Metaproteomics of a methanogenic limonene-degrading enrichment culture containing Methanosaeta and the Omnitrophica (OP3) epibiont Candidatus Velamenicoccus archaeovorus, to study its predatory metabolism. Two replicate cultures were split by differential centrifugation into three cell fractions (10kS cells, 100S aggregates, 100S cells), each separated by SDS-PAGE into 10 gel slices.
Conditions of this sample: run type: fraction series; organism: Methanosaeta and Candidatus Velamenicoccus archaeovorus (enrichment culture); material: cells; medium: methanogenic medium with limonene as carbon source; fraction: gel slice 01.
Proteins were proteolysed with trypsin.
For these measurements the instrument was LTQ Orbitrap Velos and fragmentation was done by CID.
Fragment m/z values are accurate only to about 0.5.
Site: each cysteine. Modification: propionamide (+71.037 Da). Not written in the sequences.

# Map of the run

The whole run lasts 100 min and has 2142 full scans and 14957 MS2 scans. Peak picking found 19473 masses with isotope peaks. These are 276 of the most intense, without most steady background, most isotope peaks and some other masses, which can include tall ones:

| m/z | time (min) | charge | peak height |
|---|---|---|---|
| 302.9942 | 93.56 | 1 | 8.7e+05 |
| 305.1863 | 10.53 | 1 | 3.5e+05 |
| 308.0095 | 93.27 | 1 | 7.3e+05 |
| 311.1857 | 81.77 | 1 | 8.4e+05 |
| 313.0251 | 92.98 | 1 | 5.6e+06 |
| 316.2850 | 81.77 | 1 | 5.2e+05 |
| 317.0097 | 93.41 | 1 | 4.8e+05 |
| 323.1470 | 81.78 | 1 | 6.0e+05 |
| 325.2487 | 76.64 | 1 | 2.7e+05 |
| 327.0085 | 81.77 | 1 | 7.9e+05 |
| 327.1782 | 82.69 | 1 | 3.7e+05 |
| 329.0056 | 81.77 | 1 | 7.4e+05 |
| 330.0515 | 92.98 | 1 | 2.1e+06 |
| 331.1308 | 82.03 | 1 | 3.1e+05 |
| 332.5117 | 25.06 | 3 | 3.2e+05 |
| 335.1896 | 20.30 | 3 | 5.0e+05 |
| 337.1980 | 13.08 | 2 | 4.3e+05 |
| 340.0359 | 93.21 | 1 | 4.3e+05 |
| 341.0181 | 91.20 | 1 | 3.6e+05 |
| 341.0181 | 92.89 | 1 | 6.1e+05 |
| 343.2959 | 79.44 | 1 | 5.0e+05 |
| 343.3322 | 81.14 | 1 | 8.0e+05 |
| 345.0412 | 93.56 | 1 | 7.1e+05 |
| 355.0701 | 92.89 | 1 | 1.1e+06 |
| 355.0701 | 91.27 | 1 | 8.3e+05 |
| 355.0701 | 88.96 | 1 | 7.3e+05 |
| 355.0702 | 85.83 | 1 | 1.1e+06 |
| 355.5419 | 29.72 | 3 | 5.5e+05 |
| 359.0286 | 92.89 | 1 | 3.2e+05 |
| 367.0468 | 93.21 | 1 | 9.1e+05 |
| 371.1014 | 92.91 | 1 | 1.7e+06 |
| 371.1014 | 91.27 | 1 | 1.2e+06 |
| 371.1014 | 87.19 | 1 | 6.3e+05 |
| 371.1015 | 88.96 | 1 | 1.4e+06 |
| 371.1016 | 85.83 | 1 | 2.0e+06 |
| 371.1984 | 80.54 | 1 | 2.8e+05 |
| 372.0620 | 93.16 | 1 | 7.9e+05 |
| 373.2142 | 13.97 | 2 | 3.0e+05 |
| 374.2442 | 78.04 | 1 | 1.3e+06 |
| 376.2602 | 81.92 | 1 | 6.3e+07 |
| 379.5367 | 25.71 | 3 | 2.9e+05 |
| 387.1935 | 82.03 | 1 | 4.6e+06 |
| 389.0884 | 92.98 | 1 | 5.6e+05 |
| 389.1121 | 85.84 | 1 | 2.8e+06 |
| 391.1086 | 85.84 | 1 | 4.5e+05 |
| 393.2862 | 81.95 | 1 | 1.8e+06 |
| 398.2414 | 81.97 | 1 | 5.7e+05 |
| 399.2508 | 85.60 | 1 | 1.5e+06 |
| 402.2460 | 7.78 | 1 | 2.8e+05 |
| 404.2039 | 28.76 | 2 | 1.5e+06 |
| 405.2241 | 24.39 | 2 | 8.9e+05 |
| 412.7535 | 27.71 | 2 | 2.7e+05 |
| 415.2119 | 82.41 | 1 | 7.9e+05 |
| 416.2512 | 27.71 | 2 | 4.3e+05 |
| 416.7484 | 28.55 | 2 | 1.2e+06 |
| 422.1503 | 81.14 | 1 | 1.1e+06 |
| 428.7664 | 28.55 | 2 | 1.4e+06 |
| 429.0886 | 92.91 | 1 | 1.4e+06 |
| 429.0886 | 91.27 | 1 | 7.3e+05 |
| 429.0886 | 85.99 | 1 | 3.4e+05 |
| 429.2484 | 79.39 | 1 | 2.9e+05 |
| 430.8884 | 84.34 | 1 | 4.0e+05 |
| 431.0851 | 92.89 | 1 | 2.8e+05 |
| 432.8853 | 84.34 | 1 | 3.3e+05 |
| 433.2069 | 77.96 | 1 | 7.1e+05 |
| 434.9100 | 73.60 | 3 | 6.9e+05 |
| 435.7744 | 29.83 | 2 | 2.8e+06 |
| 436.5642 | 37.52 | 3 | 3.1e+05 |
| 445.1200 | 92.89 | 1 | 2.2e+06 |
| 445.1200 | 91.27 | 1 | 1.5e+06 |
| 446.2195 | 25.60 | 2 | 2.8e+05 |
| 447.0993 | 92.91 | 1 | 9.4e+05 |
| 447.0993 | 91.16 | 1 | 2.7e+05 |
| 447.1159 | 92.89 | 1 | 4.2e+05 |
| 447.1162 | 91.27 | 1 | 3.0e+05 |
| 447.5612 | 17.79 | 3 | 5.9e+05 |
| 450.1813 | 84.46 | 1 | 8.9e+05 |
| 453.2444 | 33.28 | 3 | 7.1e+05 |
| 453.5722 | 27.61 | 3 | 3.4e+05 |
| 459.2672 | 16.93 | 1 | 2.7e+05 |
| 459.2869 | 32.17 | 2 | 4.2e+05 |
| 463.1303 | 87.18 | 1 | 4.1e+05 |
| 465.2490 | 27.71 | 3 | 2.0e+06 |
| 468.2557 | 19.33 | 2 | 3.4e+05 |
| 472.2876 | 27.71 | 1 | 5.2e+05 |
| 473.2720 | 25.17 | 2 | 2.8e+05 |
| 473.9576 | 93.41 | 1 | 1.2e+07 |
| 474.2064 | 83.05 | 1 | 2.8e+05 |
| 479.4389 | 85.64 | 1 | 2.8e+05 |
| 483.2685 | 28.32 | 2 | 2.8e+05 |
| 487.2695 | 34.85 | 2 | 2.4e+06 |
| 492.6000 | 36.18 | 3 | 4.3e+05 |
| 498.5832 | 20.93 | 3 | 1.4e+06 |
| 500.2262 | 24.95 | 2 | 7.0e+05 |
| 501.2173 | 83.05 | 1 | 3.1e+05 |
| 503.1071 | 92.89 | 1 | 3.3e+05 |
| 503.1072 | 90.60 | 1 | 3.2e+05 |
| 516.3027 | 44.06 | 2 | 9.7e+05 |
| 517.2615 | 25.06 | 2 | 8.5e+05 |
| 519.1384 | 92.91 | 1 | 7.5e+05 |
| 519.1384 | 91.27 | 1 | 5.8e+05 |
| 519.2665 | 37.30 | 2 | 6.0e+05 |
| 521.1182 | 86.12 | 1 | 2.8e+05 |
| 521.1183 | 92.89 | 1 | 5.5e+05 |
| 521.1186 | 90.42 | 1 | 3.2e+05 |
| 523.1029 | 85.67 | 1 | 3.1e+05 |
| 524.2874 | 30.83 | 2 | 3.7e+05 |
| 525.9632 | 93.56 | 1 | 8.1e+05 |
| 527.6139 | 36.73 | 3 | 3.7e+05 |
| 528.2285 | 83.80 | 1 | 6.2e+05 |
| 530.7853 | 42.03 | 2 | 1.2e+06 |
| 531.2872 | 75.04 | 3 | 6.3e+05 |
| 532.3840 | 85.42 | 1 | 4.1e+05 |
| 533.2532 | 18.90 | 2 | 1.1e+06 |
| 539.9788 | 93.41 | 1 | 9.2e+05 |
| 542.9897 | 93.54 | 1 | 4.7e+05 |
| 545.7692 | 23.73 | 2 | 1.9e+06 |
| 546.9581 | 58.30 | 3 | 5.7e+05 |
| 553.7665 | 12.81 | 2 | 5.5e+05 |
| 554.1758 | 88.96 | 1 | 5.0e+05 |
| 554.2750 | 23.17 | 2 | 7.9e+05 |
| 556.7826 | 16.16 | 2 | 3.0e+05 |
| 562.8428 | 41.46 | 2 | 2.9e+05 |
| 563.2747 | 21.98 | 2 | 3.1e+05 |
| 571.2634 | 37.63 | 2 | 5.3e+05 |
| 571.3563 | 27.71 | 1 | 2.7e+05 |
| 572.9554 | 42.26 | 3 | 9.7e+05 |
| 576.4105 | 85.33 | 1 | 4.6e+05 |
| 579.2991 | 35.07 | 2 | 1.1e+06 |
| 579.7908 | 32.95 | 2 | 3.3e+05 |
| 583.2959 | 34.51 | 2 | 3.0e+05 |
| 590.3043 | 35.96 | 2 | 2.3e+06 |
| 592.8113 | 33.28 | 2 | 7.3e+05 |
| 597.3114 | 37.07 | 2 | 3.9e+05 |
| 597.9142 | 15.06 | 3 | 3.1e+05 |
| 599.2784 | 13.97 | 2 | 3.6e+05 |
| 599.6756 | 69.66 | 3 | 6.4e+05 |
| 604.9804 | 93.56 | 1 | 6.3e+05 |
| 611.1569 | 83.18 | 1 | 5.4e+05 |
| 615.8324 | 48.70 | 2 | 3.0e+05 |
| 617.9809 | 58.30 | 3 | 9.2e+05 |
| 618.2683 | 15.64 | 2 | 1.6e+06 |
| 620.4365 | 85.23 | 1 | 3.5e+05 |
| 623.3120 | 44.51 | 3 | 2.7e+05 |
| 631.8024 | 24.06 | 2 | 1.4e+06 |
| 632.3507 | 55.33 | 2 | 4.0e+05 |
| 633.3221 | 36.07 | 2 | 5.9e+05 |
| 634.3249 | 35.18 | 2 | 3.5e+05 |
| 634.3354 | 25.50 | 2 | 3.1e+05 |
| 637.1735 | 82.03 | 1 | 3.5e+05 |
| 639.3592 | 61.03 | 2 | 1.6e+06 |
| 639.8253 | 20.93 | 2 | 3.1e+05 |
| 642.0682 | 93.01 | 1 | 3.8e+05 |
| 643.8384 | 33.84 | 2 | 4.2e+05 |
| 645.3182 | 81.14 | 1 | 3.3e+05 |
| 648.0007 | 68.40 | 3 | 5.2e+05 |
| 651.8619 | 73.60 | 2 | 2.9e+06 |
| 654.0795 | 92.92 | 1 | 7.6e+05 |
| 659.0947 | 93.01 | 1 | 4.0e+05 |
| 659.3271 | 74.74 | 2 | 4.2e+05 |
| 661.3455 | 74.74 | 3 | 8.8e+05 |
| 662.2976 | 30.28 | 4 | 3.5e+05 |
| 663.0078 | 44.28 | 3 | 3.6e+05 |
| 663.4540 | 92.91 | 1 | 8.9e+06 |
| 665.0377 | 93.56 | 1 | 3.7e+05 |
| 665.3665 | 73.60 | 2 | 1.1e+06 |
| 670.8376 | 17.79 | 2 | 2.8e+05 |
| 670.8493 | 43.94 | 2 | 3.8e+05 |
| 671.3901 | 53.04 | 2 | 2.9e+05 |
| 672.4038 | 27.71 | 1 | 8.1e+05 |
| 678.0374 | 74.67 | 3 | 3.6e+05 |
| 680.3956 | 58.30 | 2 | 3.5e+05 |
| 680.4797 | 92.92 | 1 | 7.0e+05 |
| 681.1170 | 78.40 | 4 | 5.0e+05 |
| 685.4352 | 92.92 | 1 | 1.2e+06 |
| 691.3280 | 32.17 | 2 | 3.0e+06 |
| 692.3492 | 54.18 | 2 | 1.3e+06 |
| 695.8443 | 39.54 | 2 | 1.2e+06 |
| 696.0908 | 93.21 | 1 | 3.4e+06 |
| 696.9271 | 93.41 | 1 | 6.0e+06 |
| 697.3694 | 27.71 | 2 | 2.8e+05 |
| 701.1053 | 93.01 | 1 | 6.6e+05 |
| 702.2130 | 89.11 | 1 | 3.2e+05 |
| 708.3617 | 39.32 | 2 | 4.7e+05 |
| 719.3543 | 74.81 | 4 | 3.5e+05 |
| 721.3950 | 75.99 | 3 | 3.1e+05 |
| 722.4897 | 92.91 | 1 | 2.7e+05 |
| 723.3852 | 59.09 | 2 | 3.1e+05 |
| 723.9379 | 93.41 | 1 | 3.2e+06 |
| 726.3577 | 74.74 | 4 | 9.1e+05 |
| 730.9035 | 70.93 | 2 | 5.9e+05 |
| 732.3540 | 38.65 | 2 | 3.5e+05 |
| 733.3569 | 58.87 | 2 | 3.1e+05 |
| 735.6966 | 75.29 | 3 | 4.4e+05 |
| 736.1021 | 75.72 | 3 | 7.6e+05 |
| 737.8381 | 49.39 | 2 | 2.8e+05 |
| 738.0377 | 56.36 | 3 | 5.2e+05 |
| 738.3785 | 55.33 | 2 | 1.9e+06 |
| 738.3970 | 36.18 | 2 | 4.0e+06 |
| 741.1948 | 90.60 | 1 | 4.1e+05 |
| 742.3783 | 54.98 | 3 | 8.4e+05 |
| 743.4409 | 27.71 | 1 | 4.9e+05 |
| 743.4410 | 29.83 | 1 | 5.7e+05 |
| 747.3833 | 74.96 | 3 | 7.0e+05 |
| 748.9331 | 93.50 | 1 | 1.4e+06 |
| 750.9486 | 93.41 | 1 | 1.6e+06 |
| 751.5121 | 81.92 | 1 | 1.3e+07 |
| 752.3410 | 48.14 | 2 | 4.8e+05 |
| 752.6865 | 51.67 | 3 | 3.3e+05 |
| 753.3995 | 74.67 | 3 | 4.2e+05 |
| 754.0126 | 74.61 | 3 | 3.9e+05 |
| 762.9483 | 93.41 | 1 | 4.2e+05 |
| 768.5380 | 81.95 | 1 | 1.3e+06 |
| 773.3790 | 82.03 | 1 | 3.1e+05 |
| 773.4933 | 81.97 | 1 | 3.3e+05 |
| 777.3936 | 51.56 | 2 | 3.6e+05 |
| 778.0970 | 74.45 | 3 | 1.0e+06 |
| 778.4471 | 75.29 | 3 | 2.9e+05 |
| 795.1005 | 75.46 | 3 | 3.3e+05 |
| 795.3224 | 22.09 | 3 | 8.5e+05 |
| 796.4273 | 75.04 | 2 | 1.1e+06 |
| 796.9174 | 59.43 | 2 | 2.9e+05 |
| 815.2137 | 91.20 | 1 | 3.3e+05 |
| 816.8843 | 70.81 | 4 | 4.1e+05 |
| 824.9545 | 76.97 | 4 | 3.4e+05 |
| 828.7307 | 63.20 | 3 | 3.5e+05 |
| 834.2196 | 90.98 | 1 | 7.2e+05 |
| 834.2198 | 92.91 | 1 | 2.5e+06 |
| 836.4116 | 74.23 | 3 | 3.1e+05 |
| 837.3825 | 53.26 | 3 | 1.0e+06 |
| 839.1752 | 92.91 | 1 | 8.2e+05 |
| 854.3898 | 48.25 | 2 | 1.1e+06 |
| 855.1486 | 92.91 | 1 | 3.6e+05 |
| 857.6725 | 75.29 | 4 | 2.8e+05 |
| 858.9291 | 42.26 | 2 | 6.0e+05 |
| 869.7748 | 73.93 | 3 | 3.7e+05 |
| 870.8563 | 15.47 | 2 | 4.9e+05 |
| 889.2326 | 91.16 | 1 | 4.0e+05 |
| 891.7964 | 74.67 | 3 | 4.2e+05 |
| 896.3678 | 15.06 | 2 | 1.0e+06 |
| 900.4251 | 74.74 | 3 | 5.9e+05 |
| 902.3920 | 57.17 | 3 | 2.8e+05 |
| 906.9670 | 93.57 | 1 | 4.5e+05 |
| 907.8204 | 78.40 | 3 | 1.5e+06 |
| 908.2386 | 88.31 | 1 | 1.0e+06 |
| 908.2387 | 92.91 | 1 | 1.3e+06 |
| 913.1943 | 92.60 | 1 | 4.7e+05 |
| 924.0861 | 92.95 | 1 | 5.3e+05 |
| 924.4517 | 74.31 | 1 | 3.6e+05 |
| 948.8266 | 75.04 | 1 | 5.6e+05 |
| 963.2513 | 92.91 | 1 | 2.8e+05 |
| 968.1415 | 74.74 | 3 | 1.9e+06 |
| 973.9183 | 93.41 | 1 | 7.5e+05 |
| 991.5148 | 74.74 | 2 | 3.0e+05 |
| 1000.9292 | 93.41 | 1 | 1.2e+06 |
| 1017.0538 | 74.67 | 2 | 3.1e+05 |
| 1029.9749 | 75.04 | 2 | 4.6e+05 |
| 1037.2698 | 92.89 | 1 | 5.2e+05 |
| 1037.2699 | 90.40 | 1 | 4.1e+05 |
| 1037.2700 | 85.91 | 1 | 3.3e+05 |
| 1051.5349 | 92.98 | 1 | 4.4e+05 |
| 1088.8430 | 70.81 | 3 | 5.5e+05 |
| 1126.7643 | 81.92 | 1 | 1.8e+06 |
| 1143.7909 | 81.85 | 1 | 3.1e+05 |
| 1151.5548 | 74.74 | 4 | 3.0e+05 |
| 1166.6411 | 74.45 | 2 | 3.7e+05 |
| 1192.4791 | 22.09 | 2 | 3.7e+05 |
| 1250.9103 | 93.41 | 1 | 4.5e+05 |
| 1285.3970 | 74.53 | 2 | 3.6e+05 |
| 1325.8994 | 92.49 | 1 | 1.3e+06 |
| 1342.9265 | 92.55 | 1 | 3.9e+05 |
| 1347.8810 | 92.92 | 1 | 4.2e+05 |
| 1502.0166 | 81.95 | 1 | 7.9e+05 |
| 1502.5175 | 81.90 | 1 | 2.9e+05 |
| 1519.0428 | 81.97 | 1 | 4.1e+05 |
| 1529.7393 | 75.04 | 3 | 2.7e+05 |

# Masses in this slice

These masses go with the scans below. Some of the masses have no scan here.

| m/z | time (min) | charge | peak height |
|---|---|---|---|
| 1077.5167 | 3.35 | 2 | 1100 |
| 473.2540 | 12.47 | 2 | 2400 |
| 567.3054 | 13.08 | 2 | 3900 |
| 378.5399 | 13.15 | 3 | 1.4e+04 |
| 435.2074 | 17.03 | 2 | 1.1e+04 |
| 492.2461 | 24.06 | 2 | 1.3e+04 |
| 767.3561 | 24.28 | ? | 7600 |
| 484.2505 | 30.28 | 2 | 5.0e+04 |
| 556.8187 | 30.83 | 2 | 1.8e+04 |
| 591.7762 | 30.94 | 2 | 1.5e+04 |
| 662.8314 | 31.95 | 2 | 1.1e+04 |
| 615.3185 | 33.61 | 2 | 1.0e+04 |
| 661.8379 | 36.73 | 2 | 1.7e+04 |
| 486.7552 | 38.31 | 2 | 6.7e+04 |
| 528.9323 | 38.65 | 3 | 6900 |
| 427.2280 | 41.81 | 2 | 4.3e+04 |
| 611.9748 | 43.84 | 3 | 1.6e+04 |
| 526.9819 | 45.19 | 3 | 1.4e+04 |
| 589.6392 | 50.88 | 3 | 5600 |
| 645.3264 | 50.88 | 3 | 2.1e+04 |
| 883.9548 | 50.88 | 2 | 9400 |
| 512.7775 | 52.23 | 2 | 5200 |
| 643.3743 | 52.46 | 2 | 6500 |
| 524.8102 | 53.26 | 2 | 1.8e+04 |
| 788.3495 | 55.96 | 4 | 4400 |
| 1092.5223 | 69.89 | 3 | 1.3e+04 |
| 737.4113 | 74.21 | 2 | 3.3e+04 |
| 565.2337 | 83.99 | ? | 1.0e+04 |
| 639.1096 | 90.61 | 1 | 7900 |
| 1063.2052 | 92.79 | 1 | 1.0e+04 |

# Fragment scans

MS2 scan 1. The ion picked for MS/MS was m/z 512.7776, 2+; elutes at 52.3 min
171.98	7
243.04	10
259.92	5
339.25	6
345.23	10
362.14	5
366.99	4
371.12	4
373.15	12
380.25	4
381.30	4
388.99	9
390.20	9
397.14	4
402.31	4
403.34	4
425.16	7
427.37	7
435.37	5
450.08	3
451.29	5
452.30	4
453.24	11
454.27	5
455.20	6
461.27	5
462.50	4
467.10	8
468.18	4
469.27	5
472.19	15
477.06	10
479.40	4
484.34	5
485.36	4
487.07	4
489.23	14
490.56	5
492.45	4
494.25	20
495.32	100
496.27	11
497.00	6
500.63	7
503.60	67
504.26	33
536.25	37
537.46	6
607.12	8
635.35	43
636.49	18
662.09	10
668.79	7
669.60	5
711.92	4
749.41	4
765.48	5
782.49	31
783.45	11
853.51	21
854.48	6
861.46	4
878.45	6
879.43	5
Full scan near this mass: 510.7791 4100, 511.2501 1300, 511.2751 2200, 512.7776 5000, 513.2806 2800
Interpretation: GNAFVFEIK
Match confidence: almost certain
Peaks accounted for: 388.99 [y3], 536.25 [y4], 635.35 [y5], 782.49 [y6], 853.51 [y7], 171.98 [b2], 243.04 [b3], 390.20 [b4], 489.23 [b5], 878.45 [b8], 373.15 [b4-NH3], 472.19 [b5-NH3], 861.46 [b8-NH3], 503.60 [precursor-H2O^2], 636.49 [y5 isotope], 783.45 [y6 isotope], 854.48 [y7 isotope]

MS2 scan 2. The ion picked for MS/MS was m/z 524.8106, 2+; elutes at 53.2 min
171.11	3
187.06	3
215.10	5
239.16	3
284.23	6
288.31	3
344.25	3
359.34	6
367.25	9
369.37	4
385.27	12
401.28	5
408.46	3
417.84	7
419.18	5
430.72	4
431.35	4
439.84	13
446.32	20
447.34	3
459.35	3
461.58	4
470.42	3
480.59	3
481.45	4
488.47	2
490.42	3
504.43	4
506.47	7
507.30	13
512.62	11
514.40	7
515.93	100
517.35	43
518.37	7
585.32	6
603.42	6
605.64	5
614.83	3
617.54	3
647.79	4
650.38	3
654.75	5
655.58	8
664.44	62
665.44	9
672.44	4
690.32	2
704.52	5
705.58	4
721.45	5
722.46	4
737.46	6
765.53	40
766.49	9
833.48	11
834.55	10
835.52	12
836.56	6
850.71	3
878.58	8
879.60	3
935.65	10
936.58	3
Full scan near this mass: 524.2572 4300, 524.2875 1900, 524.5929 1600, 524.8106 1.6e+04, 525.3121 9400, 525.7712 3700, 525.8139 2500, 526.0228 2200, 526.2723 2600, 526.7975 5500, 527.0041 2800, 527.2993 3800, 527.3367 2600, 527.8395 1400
Interpretation: IGLTFASALR
Match confidence: almost certain
Peaks accounted for: 288.31 [y2], 359.34 [y3], 446.32 [y4], 517.35 [y5], 664.44 [y6], 765.53 [y7], 878.58 [y8], 439.84 [y8^2], 935.65 [y9], 171.11 [b2], 284.23 [b3], 385.27 [b4], 603.42 [b6], 367.25 [b4-H2O], 514.40 [b5-H2O], 585.32 [b6-H2O], 672.44 [b7-H2O], 515.93 [precursor-H2O^2], 447.34 [y4 isotope], 518.37 [y5 isotope], 665.44 [y6 isotope], 766.49 [y7 isotope], 879.60 [y8 isotope], 936.58 [y9 isotope]

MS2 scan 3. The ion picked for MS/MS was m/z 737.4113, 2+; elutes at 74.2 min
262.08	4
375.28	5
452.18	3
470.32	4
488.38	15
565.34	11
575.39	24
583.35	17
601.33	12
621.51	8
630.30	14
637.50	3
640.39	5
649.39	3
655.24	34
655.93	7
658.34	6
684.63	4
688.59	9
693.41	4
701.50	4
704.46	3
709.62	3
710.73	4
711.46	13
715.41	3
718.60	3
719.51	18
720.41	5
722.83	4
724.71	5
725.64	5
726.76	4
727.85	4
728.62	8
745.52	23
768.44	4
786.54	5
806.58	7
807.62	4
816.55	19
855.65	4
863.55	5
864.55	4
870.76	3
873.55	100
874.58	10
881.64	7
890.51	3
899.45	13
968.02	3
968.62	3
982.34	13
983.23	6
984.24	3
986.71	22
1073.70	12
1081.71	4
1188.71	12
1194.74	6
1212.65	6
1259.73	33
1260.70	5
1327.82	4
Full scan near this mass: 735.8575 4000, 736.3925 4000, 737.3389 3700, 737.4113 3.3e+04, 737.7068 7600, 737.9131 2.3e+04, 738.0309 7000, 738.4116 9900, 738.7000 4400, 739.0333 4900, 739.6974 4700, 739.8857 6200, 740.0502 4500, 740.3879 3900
Interpretation: TIADSIGAGLSLIDK
Match confidence: almost certain
Peaks accounted for: 262.08 [y2], 375.28 [y3], 575.39 [y5], 688.59 [y6], 745.52 [y7], 816.55 [y8], 873.55 [y9], 986.71 [y10], 1073.70 [y11], 1188.71 [y12], 1259.73 [y13], 601.33 [b6], 658.34 [b7], 786.54 [b9], 899.45 [b10], 1212.65 [b13], 1327.82 [b14], 855.65 [y9-H2O], 583.35 [b6-H2O], 640.39 [b7-H2O], 711.46 [b8-H2O], 768.44 [b9-H2O], 881.64 [b10-H2O], 1081.71 [b12-H2O], 1194.74 [b13-H2O], 701.50 [a8], 488.38 [y4 or b5], 728.62 [precursor-H2O^2], 874.58 [y9 isotope], 1260.70 [y13 isotope]

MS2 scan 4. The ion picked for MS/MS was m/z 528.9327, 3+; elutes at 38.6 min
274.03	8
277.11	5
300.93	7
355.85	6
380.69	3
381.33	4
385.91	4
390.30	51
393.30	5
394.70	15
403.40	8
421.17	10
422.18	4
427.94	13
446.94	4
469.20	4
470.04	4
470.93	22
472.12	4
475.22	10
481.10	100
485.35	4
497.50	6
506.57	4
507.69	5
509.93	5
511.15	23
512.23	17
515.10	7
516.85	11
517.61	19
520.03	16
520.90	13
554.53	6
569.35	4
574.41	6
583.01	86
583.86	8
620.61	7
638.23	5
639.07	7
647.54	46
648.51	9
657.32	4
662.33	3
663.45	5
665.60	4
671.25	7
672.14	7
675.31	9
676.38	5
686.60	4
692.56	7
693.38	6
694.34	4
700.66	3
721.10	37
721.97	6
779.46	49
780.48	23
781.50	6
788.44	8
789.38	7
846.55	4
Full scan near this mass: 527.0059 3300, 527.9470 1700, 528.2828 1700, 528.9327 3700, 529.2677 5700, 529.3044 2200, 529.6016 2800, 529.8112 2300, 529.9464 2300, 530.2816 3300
Interpretation: GSFEGNTIPAVPMHK
Match confidence: almost certain
Peaks accounted for: 779.46 [y7], 390.30 [y7^2], 583.01 [y11^2], 647.54 [y12^2], 721.10 [y13^2], 481.10 [y13^3], 421.17 [b4], 675.31 [b7-H2O], 394.70 [b8-H2O^2], 422.18 [b4 isotope], 676.38 [b7-H2O isotope], 780.48 [y7 isotope]

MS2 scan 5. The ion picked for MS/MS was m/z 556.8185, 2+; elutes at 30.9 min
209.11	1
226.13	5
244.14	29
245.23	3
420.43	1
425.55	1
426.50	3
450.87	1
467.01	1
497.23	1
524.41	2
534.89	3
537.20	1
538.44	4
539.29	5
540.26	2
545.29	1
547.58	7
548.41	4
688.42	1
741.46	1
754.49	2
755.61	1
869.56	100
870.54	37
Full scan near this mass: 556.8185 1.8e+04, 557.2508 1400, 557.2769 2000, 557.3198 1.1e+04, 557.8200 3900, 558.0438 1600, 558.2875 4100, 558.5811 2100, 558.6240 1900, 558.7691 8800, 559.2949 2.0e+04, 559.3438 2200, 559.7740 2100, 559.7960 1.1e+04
Interpretation: none found

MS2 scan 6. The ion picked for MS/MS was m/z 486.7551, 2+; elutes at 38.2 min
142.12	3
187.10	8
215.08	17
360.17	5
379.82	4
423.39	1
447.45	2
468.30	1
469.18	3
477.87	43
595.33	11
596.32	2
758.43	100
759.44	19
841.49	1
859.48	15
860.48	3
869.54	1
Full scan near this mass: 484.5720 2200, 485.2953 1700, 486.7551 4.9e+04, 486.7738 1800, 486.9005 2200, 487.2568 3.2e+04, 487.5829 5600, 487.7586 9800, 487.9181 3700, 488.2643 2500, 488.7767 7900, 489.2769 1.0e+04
Interpretation: ITYGDLYK
Match confidence: almost certain
Peaks accounted for: 423.39 [y3], 595.33 [y5], 758.43 [y6], 379.82 [y6^2], 859.48 [y7], 215.08 [b2], 841.49 [y7-H2O], 360.17 [b3-H2O], 187.10 [a2], 477.87 [precursor-H2O^2], 596.32 [y5 isotope], 759.44 [y6 isotope], 860.48 [y7 isotope]

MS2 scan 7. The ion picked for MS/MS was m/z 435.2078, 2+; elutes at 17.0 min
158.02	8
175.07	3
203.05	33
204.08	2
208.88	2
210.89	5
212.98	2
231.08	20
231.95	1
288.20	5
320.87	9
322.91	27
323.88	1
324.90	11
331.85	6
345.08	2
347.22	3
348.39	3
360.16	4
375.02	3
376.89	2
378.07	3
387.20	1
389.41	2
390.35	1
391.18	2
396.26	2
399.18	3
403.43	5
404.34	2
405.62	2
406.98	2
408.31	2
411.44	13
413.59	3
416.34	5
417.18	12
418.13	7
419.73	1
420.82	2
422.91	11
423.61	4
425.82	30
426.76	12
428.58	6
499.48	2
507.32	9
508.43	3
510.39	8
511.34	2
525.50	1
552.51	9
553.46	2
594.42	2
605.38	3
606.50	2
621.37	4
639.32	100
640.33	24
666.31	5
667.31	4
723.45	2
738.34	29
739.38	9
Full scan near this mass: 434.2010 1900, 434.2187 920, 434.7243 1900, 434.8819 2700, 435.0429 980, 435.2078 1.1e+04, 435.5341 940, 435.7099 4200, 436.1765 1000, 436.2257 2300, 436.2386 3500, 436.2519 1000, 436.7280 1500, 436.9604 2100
Interpretation: MVEYAEK
Match confidence: almost certain
Peaks accounted for: 347.22 [y3], 510.39 [y4], 639.32 [y5], 738.34 [y6], 231.08 [b2], 360.16 [b3], 621.37 [y5-H2O], 212.98 [b2-H2O], 203.05 [a2], 511.34 [y4 isotope], 640.33 [y5 isotope], 739.38 [y6 isotope]

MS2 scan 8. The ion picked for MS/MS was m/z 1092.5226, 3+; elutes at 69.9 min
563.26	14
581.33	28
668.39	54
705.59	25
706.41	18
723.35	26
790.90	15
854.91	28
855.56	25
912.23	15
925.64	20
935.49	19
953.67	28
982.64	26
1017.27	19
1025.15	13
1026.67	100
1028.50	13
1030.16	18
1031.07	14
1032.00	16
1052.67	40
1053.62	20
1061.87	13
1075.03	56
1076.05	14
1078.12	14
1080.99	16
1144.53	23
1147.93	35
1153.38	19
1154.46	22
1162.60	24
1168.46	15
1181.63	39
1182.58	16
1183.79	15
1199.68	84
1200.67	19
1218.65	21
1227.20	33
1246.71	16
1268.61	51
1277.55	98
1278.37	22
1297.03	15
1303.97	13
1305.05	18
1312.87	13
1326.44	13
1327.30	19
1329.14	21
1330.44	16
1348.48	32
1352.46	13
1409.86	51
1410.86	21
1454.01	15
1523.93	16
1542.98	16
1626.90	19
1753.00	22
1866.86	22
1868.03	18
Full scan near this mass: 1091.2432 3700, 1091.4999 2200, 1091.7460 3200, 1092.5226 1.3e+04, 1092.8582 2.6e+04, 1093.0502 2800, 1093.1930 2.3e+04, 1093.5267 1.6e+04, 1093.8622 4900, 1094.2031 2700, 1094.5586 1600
Interpretation: no reliable match

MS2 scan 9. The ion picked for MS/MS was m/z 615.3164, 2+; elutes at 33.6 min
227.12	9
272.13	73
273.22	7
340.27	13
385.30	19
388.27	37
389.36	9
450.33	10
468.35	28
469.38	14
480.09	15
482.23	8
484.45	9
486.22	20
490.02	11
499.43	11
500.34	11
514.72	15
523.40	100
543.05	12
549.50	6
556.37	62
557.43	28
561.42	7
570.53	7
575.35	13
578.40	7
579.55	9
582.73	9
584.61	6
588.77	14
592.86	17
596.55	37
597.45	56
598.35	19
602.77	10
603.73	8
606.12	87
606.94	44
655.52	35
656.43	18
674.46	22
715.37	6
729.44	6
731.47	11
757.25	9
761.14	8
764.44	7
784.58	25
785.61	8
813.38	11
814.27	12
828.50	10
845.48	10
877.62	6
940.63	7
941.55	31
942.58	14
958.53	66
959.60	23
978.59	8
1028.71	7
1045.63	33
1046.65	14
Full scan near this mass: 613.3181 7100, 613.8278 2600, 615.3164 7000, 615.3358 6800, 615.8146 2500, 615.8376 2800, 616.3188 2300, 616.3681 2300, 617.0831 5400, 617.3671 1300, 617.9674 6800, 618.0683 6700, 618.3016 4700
Interpretation: AISCEVGNLPR
Match confidence: almost certain
Peaks accounted for: 385.30 [y3], 499.43 [y4], 556.37 [y5], 655.52 [y6], 784.58 [y7], 958.53 [y8], 480.09 [y8^2], 1045.63 [y9], 523.40 [y9^2], 575.35 [b5], 674.46 [b6], 731.47 [b7], 845.48 [b8], 482.23 [y4-NH3], 1028.71 [y9-NH3], 828.50 [b8-NH3], 272.13 [y2 or b3], 941.55 [b9-NH3 or y8-NH3], 606.12 [precursor-H2O^2], 557.43 [y5 isotope], 785.61 [y7 isotope], 959.60 [y8 isotope], 1046.65 [y9 isotope]

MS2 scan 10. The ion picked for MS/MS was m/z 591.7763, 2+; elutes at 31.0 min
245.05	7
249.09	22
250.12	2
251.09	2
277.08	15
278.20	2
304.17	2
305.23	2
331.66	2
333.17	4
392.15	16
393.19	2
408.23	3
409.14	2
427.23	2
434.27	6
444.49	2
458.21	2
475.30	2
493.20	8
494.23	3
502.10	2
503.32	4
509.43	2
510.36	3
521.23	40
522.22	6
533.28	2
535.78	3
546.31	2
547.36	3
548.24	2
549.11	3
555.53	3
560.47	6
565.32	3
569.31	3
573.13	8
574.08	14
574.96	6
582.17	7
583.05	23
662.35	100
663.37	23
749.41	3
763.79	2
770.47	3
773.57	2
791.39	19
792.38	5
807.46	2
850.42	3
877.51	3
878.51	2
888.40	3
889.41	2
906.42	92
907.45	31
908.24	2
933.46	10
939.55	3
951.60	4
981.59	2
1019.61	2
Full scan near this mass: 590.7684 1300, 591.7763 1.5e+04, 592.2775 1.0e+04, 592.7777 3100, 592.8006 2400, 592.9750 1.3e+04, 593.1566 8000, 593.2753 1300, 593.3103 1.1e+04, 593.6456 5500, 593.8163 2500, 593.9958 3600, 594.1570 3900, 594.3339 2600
Interpretation: YLDEPMTTGR
Match confidence: almost certain
Peaks accounted for: 333.17 [y3], 434.27 [y4], 565.32 [y5], 662.35 [y6], 331.66 [y6^2], 791.39 [y7], 906.42 [y8], 277.08 [b2], 392.15 [b3], 521.23 [b4], 749.41 [b6], 850.42 [b7], 547.36 [y5-H2O], 888.40 [y8-H2O], 503.32 [b4-H2O], 933.46 [b8-H2O], 249.09 [a2], 493.20 [a4], 583.05 [precursor-H2O^2], 393.19 [b3 isotope], 522.22 [b4 isotope], 663.37 [y6 isotope], 792.38 [y7 isotope], 907.45 [y8 isotope]

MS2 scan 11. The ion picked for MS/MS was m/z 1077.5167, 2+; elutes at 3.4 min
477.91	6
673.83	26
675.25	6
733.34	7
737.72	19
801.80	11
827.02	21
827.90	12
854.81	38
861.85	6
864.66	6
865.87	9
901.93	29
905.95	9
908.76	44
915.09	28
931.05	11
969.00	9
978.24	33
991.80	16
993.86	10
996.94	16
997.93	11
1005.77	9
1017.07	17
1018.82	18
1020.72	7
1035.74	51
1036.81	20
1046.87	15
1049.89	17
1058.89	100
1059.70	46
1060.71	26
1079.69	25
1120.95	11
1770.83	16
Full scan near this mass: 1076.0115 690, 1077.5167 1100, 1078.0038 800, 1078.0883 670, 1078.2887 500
Interpretation: none found

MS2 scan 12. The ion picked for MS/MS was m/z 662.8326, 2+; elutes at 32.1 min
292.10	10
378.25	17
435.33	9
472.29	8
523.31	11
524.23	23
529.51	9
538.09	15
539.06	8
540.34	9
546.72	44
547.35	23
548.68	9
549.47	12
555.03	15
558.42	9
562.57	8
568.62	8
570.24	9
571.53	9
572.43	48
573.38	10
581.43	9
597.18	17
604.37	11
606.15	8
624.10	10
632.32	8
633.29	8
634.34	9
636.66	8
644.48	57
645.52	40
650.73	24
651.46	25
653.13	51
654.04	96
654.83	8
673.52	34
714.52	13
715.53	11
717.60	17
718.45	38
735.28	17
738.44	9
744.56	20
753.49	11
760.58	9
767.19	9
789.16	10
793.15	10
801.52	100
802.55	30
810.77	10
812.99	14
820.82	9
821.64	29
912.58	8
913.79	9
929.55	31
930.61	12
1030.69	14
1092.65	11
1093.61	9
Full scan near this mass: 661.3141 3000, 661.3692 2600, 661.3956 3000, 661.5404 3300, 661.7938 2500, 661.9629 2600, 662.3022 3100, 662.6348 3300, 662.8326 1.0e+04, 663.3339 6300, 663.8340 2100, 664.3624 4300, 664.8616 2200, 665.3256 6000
Interpretation: MTYQGATPLTGGK
Match confidence: almost certain
Peaks accounted for: 572.43 [y6], 673.52 [y7], 744.56 [y8], 801.52 [y9], 929.55 [y10], 1092.65 [y11], 546.72 [y11^2], 524.23 [b4], 581.43 [b5], 753.49 [b7], 912.58 [y10-NH3], 378.25 [b3-H2O], 634.34 [b6-H2O], 654.04 [precursor-H2O^2], 573.38 [y6 isotope], 802.55 [y9 isotope], 930.61 [y10 isotope], 1093.61 [y11 isotope]

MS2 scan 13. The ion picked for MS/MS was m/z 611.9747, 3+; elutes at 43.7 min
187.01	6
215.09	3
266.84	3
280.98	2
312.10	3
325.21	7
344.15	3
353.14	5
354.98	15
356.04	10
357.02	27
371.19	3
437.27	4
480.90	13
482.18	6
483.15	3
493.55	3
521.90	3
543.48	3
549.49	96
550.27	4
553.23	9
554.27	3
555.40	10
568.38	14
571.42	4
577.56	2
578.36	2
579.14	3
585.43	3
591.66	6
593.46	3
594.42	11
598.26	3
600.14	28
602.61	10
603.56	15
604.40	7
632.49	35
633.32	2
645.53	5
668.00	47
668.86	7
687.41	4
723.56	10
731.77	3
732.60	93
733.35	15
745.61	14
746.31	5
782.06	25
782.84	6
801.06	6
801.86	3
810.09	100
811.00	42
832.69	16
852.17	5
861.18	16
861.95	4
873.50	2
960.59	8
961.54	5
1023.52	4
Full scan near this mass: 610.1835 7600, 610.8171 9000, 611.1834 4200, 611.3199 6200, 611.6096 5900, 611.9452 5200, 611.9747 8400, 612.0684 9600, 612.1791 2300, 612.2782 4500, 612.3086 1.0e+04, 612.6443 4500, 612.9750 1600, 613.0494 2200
Interpretation: LGTVEAGGYIWHTTGSGK
Match confidence: almost certain
Peaks accounted for: 687.41 [y7], 873.50 [y8], 603.56 [y11^2], 632.49 [y12^2], 668.00 [y13^2], 732.60 [y14^2], 782.06 [y15^2], 832.69 [y16^2], 555.40 [y16^3], 861.18 [y17^2], 371.19 [b4], 571.42 [b6], 723.56 [y14-H2O^2], 553.23 [b6-H2O], 554.27 [b6-H2O isotope]

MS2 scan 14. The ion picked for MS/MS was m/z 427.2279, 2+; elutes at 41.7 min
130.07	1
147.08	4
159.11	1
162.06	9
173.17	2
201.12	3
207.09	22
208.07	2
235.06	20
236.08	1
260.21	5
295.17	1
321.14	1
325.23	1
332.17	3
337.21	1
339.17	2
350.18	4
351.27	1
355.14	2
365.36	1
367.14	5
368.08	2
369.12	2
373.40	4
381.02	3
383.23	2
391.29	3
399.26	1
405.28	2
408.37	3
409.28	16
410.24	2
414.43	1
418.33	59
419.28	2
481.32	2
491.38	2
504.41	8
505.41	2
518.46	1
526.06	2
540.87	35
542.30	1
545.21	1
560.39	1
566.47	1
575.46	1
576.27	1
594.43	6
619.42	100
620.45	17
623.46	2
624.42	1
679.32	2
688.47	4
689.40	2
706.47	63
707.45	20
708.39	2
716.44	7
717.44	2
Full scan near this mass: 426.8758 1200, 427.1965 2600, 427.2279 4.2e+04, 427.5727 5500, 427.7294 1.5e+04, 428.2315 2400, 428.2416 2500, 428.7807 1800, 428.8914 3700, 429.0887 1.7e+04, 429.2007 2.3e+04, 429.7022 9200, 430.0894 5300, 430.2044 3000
Interpretation: FSDMLLK
Match confidence: almost certain
Peaks accounted for: 147.08 [y1], 260.21 [y2], 373.40 [y3], 504.41 [y4], 619.42 [y5], 706.47 [y6], 235.06 [b2], 350.18 [b3], 594.43 [b5], 707.45 [b6], 688.47 [y6-H2O], 332.17 [b3-H2O], 207.09 [a2], 418.33 [precursor-H2O^2], 351.27 [b3 isotope], 505.41 [y4 isotope], 620.45 [y5 isotope], 708.39 [b6 isotope]

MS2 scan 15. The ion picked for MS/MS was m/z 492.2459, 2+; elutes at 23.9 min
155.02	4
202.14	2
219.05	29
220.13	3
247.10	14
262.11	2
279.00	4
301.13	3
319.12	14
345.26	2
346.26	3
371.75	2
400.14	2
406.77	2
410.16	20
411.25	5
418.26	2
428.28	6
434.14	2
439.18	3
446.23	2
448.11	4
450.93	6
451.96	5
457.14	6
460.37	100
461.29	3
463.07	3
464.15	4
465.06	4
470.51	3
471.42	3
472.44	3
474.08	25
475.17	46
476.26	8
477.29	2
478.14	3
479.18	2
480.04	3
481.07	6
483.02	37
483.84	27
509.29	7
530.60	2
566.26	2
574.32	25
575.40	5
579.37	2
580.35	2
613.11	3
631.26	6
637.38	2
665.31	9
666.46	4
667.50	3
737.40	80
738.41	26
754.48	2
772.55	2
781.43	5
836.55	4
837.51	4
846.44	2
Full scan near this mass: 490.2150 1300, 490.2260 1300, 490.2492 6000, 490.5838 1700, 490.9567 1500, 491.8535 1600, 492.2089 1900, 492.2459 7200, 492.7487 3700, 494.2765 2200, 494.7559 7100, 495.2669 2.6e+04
Interpretation: M[Oxidation]VYVGVGDK
Match confidence: almost certain
Peaks accounted for: 262.11 [y2], 319.12 [y3], 418.26 [y4], 475.17 [y5], 574.32 [y6], 737.40 [y7], 247.10 [b2], 410.16 [b3], 509.29 [b4], 566.26 [b5], 665.31 [b6], 837.51 [b8], 301.13 [y3-H2O], 400.14 [y4-H2O], 457.14 [y5-H2O], 219.05 [a2], 483.02 [precursor-H2O^2], 411.25 [b3 isotope], 476.26 [y5 isotope], 575.40 [y6 isotope], 666.46 [b6 isotope], 738.41 [y7 isotope]

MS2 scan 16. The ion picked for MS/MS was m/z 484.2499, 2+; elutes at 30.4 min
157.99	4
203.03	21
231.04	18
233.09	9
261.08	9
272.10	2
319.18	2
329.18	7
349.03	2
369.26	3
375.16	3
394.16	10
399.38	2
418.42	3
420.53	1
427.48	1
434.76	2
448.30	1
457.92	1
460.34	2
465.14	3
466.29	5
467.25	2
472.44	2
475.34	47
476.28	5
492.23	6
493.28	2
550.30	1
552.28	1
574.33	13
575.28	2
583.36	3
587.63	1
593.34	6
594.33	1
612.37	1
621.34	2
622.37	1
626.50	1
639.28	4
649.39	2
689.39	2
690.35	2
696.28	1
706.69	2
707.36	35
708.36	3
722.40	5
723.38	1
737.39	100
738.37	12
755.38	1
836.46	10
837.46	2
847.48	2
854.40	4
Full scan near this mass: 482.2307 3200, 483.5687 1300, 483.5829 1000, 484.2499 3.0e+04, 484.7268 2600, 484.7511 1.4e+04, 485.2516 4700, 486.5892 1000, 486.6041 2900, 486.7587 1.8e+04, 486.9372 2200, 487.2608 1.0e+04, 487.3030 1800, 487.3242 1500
Relative to scan 15, this peptide measures about 15.99 Da lighter. The peaks in common include that scan's y3, y6 and y7. Shifted by that mass: that scan's b2 to 231.04, b3 to 394.16, b4 to 493.28, b5 to 550.30, b6 to 649.39.
Interpretation: MVYVGVGDK
Match confidence: almost certain
Peaks accounted for: 319.18 [y3], 574.33 [y6], 737.39 [y7], 369.26 [y7^2], 836.46 [y8], 231.04 [b2], 394.16 [b3], 493.28 [b4], 550.30 [b5], 649.39 [b6], 203.03 [a2], 621.34 [a6], 575.28 [y6 isotope], 738.37 [y7 isotope], 837.46 [y8 isotope]

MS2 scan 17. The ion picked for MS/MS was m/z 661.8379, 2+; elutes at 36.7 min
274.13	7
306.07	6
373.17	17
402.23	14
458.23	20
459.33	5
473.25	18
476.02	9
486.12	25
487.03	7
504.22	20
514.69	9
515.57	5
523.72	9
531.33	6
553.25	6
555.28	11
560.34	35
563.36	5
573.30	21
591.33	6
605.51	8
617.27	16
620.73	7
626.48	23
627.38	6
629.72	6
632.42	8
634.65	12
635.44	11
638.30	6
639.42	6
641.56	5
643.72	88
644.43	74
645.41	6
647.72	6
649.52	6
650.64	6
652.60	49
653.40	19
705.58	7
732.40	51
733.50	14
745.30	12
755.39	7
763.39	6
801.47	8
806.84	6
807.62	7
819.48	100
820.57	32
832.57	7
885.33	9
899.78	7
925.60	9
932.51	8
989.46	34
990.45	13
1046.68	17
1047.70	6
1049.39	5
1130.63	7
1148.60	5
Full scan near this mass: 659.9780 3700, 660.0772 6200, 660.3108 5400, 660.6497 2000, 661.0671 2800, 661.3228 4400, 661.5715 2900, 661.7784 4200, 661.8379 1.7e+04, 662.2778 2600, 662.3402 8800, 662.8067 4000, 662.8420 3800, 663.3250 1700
Interpretation: EFGGLSATSAQVR
Match confidence: almost certain
Peaks accounted for: 274.13 [y2], 402.23 [y3], 473.25 [y4], 560.34 [y5], 732.40 [y7], 819.48 [y8], 932.51 [y9], 989.46 [y10], 1046.68 [y11], 523.72 [y11^2], 504.22 [b5], 591.33 [b6], 763.39 [b8], 1049.39 [b11], 1148.60 [b12], 801.47 [y8-H2O], 373.17 [b4-H2O], 573.30 [b6-H2O], 745.30 [b8-H2O], 1130.63 [b12-H2O], 306.07 [a3], 563.36 [a6], 486.12 [b5-H2O or y10-H2O^2], 652.60 [precursor-H2O^2], 733.50 [y7 isotope], 820.57 [y8 isotope], 990.45 [y10 isotope], 1047.70 [y11 isotope]

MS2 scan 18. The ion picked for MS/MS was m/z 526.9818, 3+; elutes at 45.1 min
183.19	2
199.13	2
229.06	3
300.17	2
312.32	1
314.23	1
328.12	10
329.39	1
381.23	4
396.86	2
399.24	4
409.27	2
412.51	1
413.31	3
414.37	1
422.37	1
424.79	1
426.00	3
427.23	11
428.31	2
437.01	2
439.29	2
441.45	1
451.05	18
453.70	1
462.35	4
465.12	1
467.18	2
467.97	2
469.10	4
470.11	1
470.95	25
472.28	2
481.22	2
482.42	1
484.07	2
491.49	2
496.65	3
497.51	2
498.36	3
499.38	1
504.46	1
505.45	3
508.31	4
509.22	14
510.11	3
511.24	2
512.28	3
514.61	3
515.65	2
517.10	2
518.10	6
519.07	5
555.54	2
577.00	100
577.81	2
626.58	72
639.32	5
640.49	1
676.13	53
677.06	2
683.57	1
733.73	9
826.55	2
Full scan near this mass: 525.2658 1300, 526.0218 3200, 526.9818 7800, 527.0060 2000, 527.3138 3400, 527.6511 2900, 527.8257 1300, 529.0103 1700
Interpretation: LDVVVIPTNRPLSR
Match confidence: almost certain
Peaks accounted for: 470.95 [y8^2], 577.00 [y10^2], 626.58 [y11^2], 676.13 [y12^2], 451.05 [y12^3], 733.73 [y13^2], 229.06 [b2], 328.12 [b3], 427.23 [b4], 639.32 [b6], 413.31 [y7-H2O^2], 409.27 [b4-H2O], 508.31 [b5-H2O], 509.22 [b5-NH3], 467.18 [b9-H2O^2], 399.24 [a4], 428.31 [b4 isotope], 510.11 [b5-NH3 isotope], 640.49 [b6 isotope]

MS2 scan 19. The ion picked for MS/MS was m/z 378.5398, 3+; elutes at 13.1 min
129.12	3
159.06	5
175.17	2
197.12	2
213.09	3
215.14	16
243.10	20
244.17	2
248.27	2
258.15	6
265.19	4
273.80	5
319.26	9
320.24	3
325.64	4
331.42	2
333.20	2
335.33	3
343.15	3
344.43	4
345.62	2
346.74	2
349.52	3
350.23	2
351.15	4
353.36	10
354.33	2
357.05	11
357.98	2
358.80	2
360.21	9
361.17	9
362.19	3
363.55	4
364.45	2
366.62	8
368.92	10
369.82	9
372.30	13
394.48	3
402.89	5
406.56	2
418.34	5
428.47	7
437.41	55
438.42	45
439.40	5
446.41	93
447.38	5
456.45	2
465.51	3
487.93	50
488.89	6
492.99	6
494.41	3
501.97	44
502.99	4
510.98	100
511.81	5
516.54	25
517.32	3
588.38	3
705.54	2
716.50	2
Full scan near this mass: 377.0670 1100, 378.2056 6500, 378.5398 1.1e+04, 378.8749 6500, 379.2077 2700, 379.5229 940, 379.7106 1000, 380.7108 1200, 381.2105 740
Interpretation: LEETDKVATK
Match confidence: almost certain
Peaks accounted for: 319.26 [y3], 418.34 [y4], 273.80 [y5^2], 446.41 [y8^2], 510.98 [y9^2], 243.10 [b2], 372.30 [b3], 588.38 [b5], 494.41 [b9^2], 437.41 [y8-H2O^2], 501.97 [y9-H2O^2], 215.14 [a2]

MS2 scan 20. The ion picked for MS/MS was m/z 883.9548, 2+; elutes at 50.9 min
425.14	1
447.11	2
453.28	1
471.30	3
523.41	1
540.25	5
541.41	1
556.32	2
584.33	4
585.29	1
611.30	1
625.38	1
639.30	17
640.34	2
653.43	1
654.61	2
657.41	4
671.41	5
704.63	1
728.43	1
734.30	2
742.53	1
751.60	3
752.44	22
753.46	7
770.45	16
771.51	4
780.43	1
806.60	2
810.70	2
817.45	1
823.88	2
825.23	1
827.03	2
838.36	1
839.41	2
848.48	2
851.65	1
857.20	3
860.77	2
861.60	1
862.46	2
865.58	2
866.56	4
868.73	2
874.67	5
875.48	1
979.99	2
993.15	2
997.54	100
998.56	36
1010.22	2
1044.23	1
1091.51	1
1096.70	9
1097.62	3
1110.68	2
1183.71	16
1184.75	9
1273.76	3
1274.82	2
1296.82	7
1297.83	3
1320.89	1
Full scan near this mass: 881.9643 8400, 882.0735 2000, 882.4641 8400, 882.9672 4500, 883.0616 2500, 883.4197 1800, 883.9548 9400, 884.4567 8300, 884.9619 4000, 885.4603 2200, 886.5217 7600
Interpretation: AGGADVISVPENPLGQSR
Match confidence: highly likely
Peaks accounted for: 657.41 [y6], 771.51 [y7], 997.54 [y9], 1096.70 [y10], 1183.71 [y11], 1296.82 [y12], 471.30 [b6], 584.33 [b7], 671.41 [b8], 770.45 [b9], 752.44 [b9-H2O], 585.29 [b7 isotope], 998.56 [y9 isotope], 1097.62 [y10 isotope], 1184.75 [y11 isotope], 1297.83 [y12 isotope]

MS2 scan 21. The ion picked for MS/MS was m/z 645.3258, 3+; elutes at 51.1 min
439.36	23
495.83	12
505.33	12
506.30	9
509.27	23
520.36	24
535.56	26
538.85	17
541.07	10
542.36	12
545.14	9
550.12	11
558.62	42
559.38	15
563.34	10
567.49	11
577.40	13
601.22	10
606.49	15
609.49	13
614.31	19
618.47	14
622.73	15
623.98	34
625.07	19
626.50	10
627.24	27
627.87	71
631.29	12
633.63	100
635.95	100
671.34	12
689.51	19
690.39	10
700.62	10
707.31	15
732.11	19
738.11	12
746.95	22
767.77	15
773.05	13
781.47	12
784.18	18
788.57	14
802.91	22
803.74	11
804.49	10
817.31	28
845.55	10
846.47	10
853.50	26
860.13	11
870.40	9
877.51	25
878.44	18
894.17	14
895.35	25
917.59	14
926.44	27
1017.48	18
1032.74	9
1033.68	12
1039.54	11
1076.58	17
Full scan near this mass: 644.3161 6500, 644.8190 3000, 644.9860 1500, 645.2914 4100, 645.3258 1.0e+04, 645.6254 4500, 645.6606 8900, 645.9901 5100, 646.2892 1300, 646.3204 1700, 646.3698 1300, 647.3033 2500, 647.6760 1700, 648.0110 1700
Interpretation: EIGVDTGGCNVQFAINPK picked at isotope +1
Match confidence: more likely than not
Peaks accounted for: 542.36 [y5], 689.51 [y6], 631.29 [y11^2], 1017.48 [b10], 509.27 [b10^2], 558.62 [b11^2], 732.11 [b14^2], 788.57 [b15^2], 845.55 [b16^2], 817.31 [y7 or y15^2], 690.39 [y6 isotope]

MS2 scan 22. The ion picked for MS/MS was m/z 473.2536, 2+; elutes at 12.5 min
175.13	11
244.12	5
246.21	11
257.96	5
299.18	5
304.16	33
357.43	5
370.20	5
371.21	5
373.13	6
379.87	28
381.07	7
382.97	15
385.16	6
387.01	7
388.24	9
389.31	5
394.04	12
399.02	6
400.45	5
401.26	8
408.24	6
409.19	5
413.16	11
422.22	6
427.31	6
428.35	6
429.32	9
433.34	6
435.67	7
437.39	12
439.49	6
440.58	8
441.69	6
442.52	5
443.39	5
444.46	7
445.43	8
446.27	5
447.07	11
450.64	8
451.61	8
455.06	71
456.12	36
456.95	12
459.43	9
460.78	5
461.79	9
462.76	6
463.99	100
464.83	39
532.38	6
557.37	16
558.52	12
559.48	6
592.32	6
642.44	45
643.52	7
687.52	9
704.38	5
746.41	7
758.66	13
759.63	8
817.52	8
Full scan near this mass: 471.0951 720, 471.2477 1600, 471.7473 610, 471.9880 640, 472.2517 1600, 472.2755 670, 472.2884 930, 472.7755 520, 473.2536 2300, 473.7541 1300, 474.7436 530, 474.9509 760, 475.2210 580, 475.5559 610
Interpretation: no confident match

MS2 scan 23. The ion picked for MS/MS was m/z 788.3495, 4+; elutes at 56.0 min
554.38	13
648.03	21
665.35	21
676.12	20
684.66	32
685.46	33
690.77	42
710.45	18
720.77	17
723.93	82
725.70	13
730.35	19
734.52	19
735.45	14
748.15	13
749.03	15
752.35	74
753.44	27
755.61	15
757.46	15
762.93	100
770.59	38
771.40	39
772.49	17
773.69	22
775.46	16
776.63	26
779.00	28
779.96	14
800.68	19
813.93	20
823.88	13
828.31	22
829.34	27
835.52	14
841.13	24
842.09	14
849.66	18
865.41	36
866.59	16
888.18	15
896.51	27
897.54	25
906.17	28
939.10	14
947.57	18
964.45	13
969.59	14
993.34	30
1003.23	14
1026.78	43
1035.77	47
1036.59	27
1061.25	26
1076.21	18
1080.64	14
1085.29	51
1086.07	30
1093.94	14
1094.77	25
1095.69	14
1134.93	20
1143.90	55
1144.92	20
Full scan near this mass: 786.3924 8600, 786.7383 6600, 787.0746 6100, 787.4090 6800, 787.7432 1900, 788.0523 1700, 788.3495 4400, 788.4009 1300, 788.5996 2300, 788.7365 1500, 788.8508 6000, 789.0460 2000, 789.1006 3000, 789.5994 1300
Interpretation: no reliable match

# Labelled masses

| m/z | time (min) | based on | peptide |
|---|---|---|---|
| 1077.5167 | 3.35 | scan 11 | not assigned |
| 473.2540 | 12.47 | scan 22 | not assigned |
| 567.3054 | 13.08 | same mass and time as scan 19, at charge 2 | LEETDKVATK |
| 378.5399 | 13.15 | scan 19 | LEETDKVATK |
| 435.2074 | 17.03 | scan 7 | MVEYAEK |
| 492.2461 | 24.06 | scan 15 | M[Oxidation]VYVGVGDK |
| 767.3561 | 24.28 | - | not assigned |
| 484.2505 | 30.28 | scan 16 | MVYVGVGDK |
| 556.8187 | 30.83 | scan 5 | not assigned |
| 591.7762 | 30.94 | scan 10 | YLDEPMTTGR |
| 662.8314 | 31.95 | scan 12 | MTYQGATPLTGGK |
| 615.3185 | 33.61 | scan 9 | AISCEVGNLPR |
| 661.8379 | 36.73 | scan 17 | EFGGLSATSAQVR |
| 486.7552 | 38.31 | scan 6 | ITYGDLYK |
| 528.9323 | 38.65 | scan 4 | GSFEGNTIPAVPMHK |
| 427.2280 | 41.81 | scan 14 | FSDMLLK |
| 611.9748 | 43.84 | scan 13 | LGTVEAGGYIWHTTGSGK |
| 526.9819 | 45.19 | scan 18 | LDVVVIPTNRPLSR |
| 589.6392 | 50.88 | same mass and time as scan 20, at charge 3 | AGGADVISVPENPLGQSR |
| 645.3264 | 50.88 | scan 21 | EIGVDTGGCNVQFAINPK picked at isotope +1 (uncertain) |
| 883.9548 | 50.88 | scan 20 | AGGADVISVPENPLGQSR |
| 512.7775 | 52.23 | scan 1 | GNAFVFEIK |
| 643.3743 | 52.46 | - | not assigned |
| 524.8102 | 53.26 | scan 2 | IGLTFASALR |
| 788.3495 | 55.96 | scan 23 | not assigned |
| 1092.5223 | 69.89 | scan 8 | not assigned |
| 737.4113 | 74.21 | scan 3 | TIADSIGAGLSLIDK |
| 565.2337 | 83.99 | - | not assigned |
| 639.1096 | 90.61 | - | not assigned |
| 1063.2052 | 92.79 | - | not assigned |